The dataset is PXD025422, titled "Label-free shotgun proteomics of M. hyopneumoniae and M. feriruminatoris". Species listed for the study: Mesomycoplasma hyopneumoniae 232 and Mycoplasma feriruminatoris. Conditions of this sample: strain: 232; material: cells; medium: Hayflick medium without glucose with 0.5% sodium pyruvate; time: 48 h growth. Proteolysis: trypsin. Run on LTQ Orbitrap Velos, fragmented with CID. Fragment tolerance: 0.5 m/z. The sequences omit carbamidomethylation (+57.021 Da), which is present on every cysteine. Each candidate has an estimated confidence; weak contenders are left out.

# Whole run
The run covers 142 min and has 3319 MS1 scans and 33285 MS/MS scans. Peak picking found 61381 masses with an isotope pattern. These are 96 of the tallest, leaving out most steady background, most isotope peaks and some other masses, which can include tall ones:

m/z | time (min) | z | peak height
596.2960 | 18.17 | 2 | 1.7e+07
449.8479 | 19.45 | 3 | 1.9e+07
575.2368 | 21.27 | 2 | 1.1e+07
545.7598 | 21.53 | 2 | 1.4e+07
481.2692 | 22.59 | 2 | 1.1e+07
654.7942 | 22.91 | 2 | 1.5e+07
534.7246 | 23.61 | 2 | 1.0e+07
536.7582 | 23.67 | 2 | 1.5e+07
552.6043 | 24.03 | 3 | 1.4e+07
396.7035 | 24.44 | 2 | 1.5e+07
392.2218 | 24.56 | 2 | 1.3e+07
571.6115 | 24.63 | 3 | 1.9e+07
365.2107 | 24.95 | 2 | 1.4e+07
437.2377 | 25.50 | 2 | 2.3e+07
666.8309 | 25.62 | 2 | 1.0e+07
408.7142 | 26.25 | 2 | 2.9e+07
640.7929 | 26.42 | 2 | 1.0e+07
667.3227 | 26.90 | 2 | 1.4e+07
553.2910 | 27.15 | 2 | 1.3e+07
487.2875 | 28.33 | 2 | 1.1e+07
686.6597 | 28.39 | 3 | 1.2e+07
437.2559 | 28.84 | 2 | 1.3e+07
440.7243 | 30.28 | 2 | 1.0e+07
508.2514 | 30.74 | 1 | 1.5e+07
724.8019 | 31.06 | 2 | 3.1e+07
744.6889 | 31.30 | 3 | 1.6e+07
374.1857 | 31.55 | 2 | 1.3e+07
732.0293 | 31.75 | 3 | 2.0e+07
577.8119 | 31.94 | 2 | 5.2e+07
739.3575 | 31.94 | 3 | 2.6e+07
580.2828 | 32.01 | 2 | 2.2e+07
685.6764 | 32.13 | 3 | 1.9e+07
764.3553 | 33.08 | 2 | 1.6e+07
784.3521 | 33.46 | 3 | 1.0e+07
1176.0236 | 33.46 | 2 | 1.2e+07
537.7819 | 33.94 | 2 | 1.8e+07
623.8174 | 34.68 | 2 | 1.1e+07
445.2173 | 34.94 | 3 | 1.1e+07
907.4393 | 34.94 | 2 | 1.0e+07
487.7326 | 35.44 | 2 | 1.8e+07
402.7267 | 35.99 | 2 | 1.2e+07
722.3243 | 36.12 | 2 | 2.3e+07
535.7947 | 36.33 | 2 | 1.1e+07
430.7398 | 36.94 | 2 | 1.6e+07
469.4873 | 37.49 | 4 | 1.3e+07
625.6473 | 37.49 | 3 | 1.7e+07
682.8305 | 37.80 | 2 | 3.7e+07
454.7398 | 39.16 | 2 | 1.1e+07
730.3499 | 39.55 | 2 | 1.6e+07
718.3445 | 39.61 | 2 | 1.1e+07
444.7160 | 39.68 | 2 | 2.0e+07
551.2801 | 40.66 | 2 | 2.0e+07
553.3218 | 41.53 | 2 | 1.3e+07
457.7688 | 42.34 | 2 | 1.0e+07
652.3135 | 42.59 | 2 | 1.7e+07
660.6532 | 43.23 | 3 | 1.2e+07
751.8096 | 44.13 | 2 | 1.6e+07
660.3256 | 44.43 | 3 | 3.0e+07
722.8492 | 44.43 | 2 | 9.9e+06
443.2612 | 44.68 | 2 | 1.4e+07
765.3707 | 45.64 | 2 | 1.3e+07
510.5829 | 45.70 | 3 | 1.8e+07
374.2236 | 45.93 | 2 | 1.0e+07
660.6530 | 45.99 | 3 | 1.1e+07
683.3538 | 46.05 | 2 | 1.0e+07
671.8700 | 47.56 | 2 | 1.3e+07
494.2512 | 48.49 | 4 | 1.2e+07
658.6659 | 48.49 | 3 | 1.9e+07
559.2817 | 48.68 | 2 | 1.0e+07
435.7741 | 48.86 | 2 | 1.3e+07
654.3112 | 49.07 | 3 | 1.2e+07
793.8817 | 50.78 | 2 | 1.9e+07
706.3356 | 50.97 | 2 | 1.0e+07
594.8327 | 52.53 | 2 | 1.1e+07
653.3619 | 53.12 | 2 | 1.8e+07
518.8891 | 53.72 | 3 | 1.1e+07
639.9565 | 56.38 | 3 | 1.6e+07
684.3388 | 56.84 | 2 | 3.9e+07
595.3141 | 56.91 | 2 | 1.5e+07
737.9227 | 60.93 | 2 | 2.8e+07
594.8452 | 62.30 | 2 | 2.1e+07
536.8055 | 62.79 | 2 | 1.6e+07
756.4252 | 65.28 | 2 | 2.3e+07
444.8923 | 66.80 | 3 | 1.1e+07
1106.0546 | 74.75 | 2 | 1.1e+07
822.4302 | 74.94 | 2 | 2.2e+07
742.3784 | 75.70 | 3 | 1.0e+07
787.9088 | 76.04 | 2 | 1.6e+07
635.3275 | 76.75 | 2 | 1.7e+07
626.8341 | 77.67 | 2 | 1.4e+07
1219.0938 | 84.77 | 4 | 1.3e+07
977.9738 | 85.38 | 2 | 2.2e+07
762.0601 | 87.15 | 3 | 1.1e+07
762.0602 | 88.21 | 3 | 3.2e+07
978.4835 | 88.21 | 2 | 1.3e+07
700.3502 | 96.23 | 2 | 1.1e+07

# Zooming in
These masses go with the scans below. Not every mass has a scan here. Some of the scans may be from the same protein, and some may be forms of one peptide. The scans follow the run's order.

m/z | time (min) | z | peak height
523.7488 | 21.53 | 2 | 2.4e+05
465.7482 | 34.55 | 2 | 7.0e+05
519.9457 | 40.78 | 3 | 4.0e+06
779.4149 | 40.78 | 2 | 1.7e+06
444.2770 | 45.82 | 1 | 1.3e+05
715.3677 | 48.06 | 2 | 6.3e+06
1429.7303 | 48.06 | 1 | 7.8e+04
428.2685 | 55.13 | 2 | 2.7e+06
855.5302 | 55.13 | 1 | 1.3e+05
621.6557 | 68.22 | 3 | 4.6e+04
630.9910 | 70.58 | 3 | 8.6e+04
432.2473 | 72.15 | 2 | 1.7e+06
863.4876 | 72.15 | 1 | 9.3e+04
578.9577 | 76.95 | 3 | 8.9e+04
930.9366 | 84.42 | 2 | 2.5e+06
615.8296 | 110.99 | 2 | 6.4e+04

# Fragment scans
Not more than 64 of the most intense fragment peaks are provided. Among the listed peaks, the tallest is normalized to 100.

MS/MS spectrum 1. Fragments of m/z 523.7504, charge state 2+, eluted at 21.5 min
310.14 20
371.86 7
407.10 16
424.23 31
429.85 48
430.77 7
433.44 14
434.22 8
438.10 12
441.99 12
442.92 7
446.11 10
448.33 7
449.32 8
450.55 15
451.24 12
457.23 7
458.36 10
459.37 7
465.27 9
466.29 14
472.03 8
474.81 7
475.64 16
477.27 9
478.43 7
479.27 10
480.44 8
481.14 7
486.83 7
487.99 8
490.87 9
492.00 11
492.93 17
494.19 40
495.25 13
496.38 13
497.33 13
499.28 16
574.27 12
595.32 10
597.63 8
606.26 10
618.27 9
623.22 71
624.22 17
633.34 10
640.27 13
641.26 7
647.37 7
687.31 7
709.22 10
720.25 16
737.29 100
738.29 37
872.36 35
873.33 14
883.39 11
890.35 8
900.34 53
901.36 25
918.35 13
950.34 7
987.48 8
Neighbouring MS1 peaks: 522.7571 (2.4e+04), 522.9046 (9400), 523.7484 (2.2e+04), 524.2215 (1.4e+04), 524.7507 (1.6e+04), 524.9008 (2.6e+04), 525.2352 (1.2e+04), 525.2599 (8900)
Candidate: RSSYENYK
Estimated confidence: 0.99
From: P110 membrane protein (p110, Q600G1, Mesomycoplasma hyopneumoniae)
Ion assignments:
m/z 310.14: y_2
m/z 424.23: y_3
m/z 477.27: b_4-NH3
m/z 494.19: b_4
m/z 495.25: b_4 iso1
m/z 606.26: b_5-NH3
m/z 623.22: b_5
m/z 624.22: b_5 iso1
m/z 720.25: b_6-NH3
m/z 737.29: b_6
m/z 738.29: b_6 iso1
m/z 872.36: a_7 or y_7-H2O
m/z 883.39: b_7-NH3
m/z 890.35: y_7
m/z 900.34: b_7
m/z 901.36: b_7 iso1

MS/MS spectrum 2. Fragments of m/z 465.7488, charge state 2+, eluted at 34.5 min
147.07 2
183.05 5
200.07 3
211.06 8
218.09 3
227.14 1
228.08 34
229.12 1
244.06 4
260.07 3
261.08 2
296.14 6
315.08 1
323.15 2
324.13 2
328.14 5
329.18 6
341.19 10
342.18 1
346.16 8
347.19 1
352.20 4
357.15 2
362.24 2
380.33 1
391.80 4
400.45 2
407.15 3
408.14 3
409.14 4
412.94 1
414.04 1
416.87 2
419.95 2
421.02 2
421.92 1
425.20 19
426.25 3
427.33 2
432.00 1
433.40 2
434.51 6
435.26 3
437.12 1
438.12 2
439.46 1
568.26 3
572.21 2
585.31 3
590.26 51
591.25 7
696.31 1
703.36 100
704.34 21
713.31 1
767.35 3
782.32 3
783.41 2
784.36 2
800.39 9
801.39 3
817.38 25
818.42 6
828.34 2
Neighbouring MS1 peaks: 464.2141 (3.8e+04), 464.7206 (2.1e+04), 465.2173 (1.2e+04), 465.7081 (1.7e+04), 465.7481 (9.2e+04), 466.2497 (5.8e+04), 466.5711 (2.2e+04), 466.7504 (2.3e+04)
Candidate: INLEDQAK
Estimated confidence: 0.99
From: P110 membrane protein (p110, Q600G1, Mesomycoplasma hyopneumoniae)
Ion assignments:
m/z 211.06: b_2-NH3
m/z 218.09: y_2
m/z 228.08: b_2
m/z 323.15: b_3-H2O
m/z 328.14: y_3-H2O
m/z 329.18: y_3-NH3
m/z 341.19: b_3
m/z 346.16: y_3
m/z 352.20: y_6^2+
m/z 409.14: y_7^2+
m/z 568.26: b_5-NH3
m/z 572.21: y_5-H2O
m/z 585.31: b_5
m/z 590.26: y_5
m/z 591.25: y_5 iso1
m/z 703.36: y_6
m/z 704.34: y_6 iso1
m/z 767.35: b_7-NH3
m/z 800.39: y_7-NH3
m/z 801.39: y_7-NH3 iso1
m/z 817.38: y_7
m/z 818.42: y_7 iso1

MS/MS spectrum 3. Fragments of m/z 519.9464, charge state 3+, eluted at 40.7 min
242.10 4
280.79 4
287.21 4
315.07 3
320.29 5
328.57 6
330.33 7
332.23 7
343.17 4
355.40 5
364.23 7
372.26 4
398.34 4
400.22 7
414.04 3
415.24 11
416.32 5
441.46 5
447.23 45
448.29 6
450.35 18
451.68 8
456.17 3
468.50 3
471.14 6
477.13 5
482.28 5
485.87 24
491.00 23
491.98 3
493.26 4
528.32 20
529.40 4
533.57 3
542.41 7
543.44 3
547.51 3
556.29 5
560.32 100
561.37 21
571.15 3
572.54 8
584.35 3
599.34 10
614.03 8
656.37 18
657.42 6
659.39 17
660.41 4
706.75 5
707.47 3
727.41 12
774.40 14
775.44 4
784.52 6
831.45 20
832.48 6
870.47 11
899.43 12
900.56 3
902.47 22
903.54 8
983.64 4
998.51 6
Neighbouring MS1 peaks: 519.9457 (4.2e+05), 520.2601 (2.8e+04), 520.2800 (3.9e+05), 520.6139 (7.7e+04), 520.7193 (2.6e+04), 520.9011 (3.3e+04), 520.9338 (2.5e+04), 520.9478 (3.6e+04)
Candidate: KTGQIQAGDVIDANK
Estimated confidence: 0.99
From: P110 membrane protein (p110, Q600G1, Mesomycoplasma hyopneumoniae)
Ion assignments:
m/z 287.21: b_3
m/z 332.23: y_3
m/z 364.23: b_7^2+
m/z 415.24: b_4
m/z 447.23: y_4
m/z 448.29: y_4 iso1
m/z 450.35: b_9^2+
m/z 451.68: y_9^2+
m/z 491.00: b_10-H2O^2+
m/z 528.32: b_5
m/z 529.40: b_5 iso1
m/z 556.29: b_11^2+
m/z 560.32: y_5
m/z 561.37: y_5 iso1
m/z 614.03: b_12^2+
m/z 656.37: b_6
m/z 657.42: b_6 iso1
m/z 659.39: y_6
m/z 660.41: y_6 iso1
m/z 727.41: b_7
m/z 774.40: y_7
m/z 775.44: y_7 iso1
m/z 784.52: b_8
m/z 831.45: y_8
m/z 832.48: y_8 iso1
m/z 899.43: b_9
m/z 900.56: b_9 iso1
m/z 902.47: y_9
m/z 903.54: y_9 iso1
m/z 998.51: b_10

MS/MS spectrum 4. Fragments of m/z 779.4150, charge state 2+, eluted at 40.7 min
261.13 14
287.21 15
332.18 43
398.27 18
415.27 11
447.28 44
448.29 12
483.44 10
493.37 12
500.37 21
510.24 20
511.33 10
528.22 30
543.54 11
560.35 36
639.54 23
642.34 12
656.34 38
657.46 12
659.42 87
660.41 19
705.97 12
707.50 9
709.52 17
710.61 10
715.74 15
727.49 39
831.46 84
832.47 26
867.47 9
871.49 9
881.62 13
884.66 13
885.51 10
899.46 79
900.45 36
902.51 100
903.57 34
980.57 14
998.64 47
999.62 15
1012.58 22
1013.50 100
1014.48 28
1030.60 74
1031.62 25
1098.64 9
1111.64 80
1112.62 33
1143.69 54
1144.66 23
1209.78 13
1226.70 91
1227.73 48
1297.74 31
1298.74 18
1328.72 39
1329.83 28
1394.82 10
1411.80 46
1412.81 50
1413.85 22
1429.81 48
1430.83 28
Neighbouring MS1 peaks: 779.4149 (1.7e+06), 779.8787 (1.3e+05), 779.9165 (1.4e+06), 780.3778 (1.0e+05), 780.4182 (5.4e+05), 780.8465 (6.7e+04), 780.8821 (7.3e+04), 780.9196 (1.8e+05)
Same neutral mass as scan 3, in a different charge state and at about the same time. The peaks in common include scan 3's b_9, b_10, y_3, y_4, y_5, y_6, y_8 and y_9.
Candidate: KTGQIQAGDVIDANK
Estimated confidence: 0.99
From: P110 membrane protein (p110, Q600G1, Mesomycoplasma hyopneumoniae)
Ion assignments:
m/z 261.13: y_2
m/z 287.21: b_3
m/z 332.18: y_3
m/z 398.27: b_4-NH3
m/z 415.27: b_4
m/z 447.28: y_4
m/z 448.29: y_4 iso1
m/z 500.37: a_5
m/z 528.22: b_5
m/z 560.35: y_5
m/z 639.54: b_6-NH3
m/z 642.34: y_6-NH3
m/z 656.34: b_6
m/z 657.46: b_6 iso1
m/z 659.42: y_6
m/z 660.41: y_6 iso1
m/z 709.52: b_7-H2O
m/z 710.61: b_7-H2O iso1
m/z 727.49: b_7
m/z 831.46: y_8
m/z 832.47: y_8 iso1
m/z 871.49: a_9
m/z 899.46: b_9
m/z 900.45: b_9 iso1
m/z 902.51: y_9
m/z 903.57: y_9 iso1
m/z 980.57: b_10-H2O
m/z 998.64: b_10
m/z 999.62: b_10 iso1
m/z 1012.58: y_10-H2O
m/z 1030.60: y_10
m/z 1031.62: y_10 iso1
m/z 1111.64: b_11
m/z 1112.62: b_11 iso1
m/z 1143.69: y_11
m/z 1144.66: y_11 iso1
m/z 1226.70: b_12
m/z 1227.73: b_12 iso1
m/z 1297.74: b_13
m/z 1298.74: b_13 iso1
m/z 1328.72: y_13
m/z 1329.83: y_13 iso1
m/z 1394.82: b_14-NH3
m/z 1411.80: b_14
m/z 1429.81: y_14
m/z 1430.83: y_14 iso1

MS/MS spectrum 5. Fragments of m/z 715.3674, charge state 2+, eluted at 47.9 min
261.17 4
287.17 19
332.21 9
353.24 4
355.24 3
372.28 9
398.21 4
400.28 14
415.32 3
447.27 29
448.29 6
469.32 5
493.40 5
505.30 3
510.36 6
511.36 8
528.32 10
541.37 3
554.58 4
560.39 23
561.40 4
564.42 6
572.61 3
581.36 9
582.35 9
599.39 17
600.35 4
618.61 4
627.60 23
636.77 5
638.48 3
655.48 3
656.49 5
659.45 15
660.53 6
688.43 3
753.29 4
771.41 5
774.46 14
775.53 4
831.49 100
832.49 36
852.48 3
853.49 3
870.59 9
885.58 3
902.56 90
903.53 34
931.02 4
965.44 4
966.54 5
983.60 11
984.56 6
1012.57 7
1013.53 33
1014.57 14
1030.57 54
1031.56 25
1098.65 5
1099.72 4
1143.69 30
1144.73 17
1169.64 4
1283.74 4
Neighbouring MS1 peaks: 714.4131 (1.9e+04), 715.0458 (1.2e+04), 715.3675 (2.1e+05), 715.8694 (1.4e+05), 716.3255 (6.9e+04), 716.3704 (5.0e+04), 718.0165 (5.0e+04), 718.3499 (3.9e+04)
Relative to scan 4, the neutral mass is about 128.10 Da lighter. The peaks in common include scan 4's y_3, y_4, y_5, y_6, y_8, y_9, y_10 and y_11. Moved by the same mass: that scan's b_4 to 287.17 (b_3 here), b_5 to 400.28 (b_4 here), b_6 to 528.32 (b_5 here), b_7 to 599.39 (b_6 here), b_9 to 771.41 (b_8 here).
Candidate: TGQIQAGDVIDANK
Estimated confidence: 0.99
From: P110 membrane protein (p110, Q600G1, Mesomycoplasma hyopneumoniae)
Ion assignments:
m/z 261.17: y_2
m/z 287.17: b_3
m/z 332.21: y_3
m/z 372.28: a_4
m/z 400.28: b_4
m/z 447.27: y_4
m/z 448.29: y_4 iso1
m/z 510.36: b_5-H2O
m/z 511.36: b_5-NH3
m/z 528.32: b_5
m/z 560.39: y_5
m/z 561.40: y_5 iso1
m/z 581.36: b_6-H2O
m/z 582.35: b_6-NH3
m/z 599.39: b_6
m/z 600.35: b_6 iso1
m/z 627.60: y_12-H2O^2+
m/z 638.48: b_7-H2O
m/z 656.49: b_7
m/z 659.45: y_6
m/z 660.53: y_6 iso1
m/z 771.41: b_8
m/z 774.46: y_7
m/z 775.53: y_7 iso1
m/z 831.49: y_8
m/z 832.49: y_8 iso1
m/z 852.48: b_9-H2O
m/z 853.49: b_9-NH3
m/z 870.59: b_9
m/z 885.58: y_9-NH3
m/z 902.56: y_9
m/z 903.53: y_9 iso1
m/z 966.54: b_10-NH3
m/z 983.60: b_10
m/z 984.56: b_10 iso1
m/z 1012.57: y_10-H2O
m/z 1013.53: y_10-NH3
m/z 1014.57: y_10-NH3 iso1
m/z 1030.57: y_10
m/z 1031.56: y_10 iso1
m/z 1098.65: b_11
m/z 1099.72: b_11 iso1
m/z 1143.69: y_11
m/z 1144.73: y_11 iso1
m/z 1169.64: b_12
m/z 1283.74: b_13

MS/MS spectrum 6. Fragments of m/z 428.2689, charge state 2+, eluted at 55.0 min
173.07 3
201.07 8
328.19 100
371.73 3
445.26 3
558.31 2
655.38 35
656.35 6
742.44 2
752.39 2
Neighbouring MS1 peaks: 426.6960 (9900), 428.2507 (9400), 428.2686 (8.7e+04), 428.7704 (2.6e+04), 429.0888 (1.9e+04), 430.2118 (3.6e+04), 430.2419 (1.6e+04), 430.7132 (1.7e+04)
Candidate: ISPLANLK
Estimated confidence: 0.95
From: P110 membrane protein (p110, Q600G1, Mesomycoplasma hyopneumoniae)
Ion assignments:
m/z 173.07: a_2
m/z 201.07: b_2
m/z 328.19: y_6^2+
m/z 371.73: y_7^2+
m/z 445.26: y_4
m/z 558.31: y_5
m/z 655.38: y_6
m/z 656.35: y_6 iso1
m/z 742.44: y_7

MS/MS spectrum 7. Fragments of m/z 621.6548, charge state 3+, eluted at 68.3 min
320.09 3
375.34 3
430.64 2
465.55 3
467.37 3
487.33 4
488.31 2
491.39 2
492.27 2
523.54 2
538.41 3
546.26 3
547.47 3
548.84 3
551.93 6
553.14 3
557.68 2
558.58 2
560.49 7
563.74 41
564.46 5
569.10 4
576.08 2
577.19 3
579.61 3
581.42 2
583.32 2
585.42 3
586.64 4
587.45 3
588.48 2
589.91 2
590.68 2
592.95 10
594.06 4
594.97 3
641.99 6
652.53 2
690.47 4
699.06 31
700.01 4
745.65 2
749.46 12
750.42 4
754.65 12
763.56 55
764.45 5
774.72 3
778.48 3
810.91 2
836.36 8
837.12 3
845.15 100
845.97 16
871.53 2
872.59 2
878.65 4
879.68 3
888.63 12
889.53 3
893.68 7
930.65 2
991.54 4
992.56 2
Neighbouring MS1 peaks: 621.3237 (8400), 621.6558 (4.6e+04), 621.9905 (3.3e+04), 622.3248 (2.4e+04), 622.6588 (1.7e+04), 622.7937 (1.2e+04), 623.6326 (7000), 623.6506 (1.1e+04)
Candidate: SSYENYKLEFDLVKK
Estimated confidence: 0.99
From: P110 membrane protein (p110, Q600G1, Mesomycoplasma hyopneumoniae)
Ion assignments:
m/z 563.74: y_13^3+
m/z 592.95: y_14^3+
m/z 699.06: y_11^2+
m/z 749.46: y_6
m/z 750.42: y_6 iso1
m/z 754.65: y_12-H2O^2+
m/z 763.56: y_12^2+
m/z 845.15: y_13^2+
m/z 888.63: y_14^2+
m/z 991.54: y_8
m/z 992.56: y_8 iso1

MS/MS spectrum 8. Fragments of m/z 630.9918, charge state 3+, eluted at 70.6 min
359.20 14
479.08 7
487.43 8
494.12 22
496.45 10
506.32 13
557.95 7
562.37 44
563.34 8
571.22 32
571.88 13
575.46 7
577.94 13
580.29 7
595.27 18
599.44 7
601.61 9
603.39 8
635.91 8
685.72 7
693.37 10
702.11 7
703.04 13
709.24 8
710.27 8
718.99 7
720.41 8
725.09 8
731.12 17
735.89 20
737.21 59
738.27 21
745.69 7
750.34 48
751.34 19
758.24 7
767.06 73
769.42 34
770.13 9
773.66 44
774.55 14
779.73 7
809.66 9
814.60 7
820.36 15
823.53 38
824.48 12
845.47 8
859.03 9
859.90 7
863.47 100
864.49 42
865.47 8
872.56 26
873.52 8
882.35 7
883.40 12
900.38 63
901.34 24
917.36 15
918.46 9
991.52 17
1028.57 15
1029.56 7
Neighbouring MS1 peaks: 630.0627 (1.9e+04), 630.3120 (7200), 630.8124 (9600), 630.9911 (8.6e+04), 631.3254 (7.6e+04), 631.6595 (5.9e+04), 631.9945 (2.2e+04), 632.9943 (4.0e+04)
Relative to scan 1, this peptide measures about 844.47 Da heavier. Recurring here: that scan's b_4, b_6 and b_7.
Candidate: RSSYENYKLEFDLVK
Estimated confidence: 0.99
From: P110 membrane protein (p110, Q600G1, Mesomycoplasma hyopneumoniae)
Ion assignments:
m/z 359.20: y_3
m/z 487.43: y_8-H2O^2+
m/z 494.12: b_4
m/z 496.45: y_8^2+
m/z 562.37: b_9-H2O^2+
m/z 571.22: b_9^2+
m/z 577.94: y_9^2+
m/z 595.27: a_5
m/z 603.39: y_5-H2O
m/z 635.91: b_10^2+
m/z 737.21: b_6
m/z 738.27: b_6 iso1
m/z 750.34: y_6
m/z 751.34: y_6 iso1
m/z 767.06: b_12^2+
m/z 823.53: b_13^2+
m/z 845.47: y_7-H2O
m/z 859.03: y_14-H2O^2+
m/z 863.47: y_7
m/z 864.49: y_7 iso1
m/z 882.35: b_7-H2O
m/z 900.38: b_7
m/z 901.34: b_7 iso1
m/z 991.52: y_8
m/z 1028.57: b_8
m/z 1029.56: b_8 iso1

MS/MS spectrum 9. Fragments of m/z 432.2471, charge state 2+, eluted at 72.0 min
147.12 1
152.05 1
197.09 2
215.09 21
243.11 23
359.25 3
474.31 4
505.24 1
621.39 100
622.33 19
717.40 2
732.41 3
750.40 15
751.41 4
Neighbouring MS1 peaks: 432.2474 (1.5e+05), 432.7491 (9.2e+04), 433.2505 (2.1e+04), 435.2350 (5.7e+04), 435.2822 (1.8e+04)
Candidate: LEFDLVK
Estimated confidence: 0.99
From: P110 membrane protein (p110, Q600G1, Mesomycoplasma hyopneumoniae)
Ion assignments:
m/z 147.12: y_1
m/z 215.09: a_2
m/z 243.11: b_2
m/z 359.25: y_3
m/z 474.31: y_4
m/z 505.24: b_4
m/z 621.39: y_5
m/z 622.33: y_5 iso1
m/z 717.40: b_6
m/z 732.41: y_6-H2O
m/z 750.40: y_6
m/z 751.41: y_6 iso1

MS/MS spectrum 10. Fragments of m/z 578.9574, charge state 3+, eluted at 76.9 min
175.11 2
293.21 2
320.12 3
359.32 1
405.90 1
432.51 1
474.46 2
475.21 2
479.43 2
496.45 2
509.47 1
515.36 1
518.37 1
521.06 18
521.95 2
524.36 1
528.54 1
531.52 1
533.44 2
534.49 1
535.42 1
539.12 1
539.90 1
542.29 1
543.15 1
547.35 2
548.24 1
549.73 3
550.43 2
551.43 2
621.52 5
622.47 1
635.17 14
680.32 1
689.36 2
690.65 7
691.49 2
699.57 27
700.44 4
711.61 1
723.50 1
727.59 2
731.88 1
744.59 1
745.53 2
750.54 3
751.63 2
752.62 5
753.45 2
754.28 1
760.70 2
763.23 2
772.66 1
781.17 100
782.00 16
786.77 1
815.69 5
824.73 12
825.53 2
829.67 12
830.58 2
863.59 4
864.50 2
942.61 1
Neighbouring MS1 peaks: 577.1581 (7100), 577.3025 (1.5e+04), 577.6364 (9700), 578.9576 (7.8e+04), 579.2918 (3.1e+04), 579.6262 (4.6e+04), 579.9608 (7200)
Compared with scan 7, the neutral mass is about 128.09 Da lighter. Shifted by that mass, divided by the ion's charge: that scan's y_6 to 621.52 (y_5 here), y_8 to 863.59 (y_7 here), y_11^2+ to 635.17 (y_10^2+ here), y_12^2+ to 699.57 (y_11^2+ here), y_13^2+ to 781.17 (y_12^2+ here).
Candidate: SSYENYKLEFDLVK
Estimated confidence: 0.99
From: P110 membrane protein (p110, Q600G1, Mesomycoplasma hyopneumoniae)
Ion assignments:
m/z 320.12: b_3-H2O
m/z 496.45: y_8^2+
m/z 521.06: y_12^3+
m/z 621.52: y_5
m/z 622.47: y_5 iso1
m/z 635.17: y_10^2+
m/z 690.65: y_11-H2O^2+
m/z 699.57: y_11^2+
m/z 750.54: y_6
m/z 781.17: y_12^2+
m/z 815.69: y_13-H2O^2+
m/z 824.73: y_13^2+
m/z 863.59: y_7
m/z 864.50: y_7 iso1

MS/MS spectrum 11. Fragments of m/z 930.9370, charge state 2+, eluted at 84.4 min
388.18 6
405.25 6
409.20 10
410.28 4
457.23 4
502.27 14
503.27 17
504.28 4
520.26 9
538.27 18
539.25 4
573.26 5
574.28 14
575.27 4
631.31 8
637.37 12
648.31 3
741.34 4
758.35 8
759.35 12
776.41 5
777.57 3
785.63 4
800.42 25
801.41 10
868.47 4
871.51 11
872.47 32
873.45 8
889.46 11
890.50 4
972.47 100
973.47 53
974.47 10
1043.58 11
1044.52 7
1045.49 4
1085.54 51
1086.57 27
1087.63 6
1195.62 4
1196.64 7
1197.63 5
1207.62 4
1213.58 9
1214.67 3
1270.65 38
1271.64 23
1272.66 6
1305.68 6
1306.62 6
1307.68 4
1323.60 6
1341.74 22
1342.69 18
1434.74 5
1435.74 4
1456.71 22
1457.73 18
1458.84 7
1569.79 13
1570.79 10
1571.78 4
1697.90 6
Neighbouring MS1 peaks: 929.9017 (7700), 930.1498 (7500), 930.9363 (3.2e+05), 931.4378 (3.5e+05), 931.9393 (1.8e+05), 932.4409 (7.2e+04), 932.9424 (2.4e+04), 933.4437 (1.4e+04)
Candidate: QYIDAGQIGDYVEFDK
Estimated confidence: 0.99
From: P110 membrane protein (p110, Q600G1, Mesomycoplasma hyopneumoniae)
Ion assignments:
m/z 388.18: b_3-NH3
m/z 405.25: b_3
m/z 409.20: y_3
m/z 410.28: y_3 iso1
m/z 502.27: b_4-H2O
m/z 503.27: b_4-NH3
m/z 504.28: b_4-NH3 iso1
m/z 520.26: b_4
m/z 538.27: y_4
m/z 539.25: y_4 iso1
m/z 573.26: b_5-H2O
m/z 574.28: b_5-NH3
m/z 575.27: b_5-NH3 iso1
m/z 631.31: b_6-NH3
m/z 637.37: y_5
m/z 648.31: b_6
m/z 758.35: b_7-H2O
m/z 759.35: b_7-NH3
m/z 776.41: b_7
m/z 777.57: b_7 iso1
m/z 785.63: y_14^2+
m/z 800.42: y_6
m/z 801.41: y_6 iso1
m/z 871.51: b_8-H2O
m/z 872.47: b_8-NH3
m/z 873.45: b_8-NH3 iso1
m/z 889.46: b_8
m/z 890.50: b_8 iso1
m/z 972.47: y_8
m/z 973.47: y_8 iso1
m/z 1043.58: b_10-H2O
m/z 1085.54: y_9
m/z 1086.57: y_9 iso1
m/z 1195.62: y_10-H2O
m/z 1207.62: b_11-NH3
m/z 1213.58: y_10
m/z 1214.67: y_10 iso1
m/z 1270.65: y_11
m/z 1271.64: y_11 iso1
m/z 1305.68: b_12-H2O
m/z 1306.62: b_12-NH3
m/z 1307.68: b_12-NH3 iso1
m/z 1341.74: y_12
m/z 1342.69: y_12 iso1
m/z 1434.74: b_13-H2O
m/z 1456.71: y_13
m/z 1457.73: y_13 iso1
m/z 1569.79: y_14
m/z 1570.79: y_14 iso1
m/z 1697.90: b_15-NH3

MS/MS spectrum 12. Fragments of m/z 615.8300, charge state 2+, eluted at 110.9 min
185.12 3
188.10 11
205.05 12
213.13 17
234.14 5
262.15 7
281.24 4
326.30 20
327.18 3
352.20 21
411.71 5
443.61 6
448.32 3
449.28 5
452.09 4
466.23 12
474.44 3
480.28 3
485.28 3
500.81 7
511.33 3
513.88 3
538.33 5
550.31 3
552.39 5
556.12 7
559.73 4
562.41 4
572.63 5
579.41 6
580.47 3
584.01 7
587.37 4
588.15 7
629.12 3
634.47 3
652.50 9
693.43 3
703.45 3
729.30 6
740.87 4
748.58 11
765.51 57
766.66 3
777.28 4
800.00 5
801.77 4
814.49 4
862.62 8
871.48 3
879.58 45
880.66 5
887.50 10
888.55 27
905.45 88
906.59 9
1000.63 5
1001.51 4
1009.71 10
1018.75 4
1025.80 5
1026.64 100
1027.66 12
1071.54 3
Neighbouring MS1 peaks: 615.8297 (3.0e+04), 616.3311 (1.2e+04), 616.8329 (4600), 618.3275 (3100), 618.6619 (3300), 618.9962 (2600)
Candidate: VILPDNINFW
Estimated confidence: 0.99
From: P110 membrane protein (p110, Q600G1, Mesomycoplasma hyopneumoniae)
Ion assignments:
m/z 185.12: a_2
m/z 188.10: y_1-NH3
m/z 205.05: y_1
m/z 213.13: b_2
m/z 326.30: b_3
m/z 352.20: y_2
m/z 448.32: y_3-H2O
m/z 449.28: y_3-NH3
m/z 466.23: y_3
m/z 538.33: b_5
m/z 579.41: y_4
m/z 580.47: y_4 iso1
m/z 634.47: b_6-H2O
m/z 652.50: b_6
m/z 693.43: y_5
m/z 748.58: b_7-NH3
m/z 765.51: b_7
m/z 766.66: b_7 iso1
m/z 862.62: b_8-NH3
m/z 879.58: b_8
m/z 880.66: b_8 iso1
m/z 887.50: y_7-H2O
m/z 905.45: y_7
m/z 906.59: y_7 iso1
m/z 1000.63: y_8-H2O
m/z 1009.71: b_9-NH3
m/z 1026.64: b_9
m/z 1027.66: b_9 iso1

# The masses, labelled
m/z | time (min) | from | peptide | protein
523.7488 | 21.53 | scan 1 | RSSYENYK | p110
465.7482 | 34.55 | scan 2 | INLEDQAK | p110
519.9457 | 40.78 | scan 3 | KTGQIQAGDVIDANK | p110
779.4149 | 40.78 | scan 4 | KTGQIQAGDVIDANK | p110
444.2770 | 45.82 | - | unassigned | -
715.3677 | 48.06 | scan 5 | TGQIQAGDVIDANK | p110
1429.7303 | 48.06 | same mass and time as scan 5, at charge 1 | TGQIQAGDVIDANK | p110
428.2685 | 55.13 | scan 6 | ISPLANLK | p110
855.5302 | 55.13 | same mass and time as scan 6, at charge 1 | ISPLANLK | p110
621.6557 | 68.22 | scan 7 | SSYENYKLEFDLVKK | p110
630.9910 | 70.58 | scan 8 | RSSYENYKLEFDLVK | p110
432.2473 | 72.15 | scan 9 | LEFDLVK | p110
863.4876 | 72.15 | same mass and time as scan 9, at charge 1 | LEFDLVK | p110
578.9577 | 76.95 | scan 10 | SSYENYKLEFDLVK | p110
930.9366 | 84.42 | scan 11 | QYIDAGQIGDYVEFDK | p110
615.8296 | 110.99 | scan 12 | VILPDNINFW | p110

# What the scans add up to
- Scans 1, 2, 3, 4, 5, 6, 7, 8, 9, 10, 11 and 12: 11 peptides of P110 membrane protein (p110, Q600G1, Mesomycoplasma hyopneumoniae). These scans cover residues 604-611, 636-645, 652-681, 688-695 and 704-719 of its 1410 residues.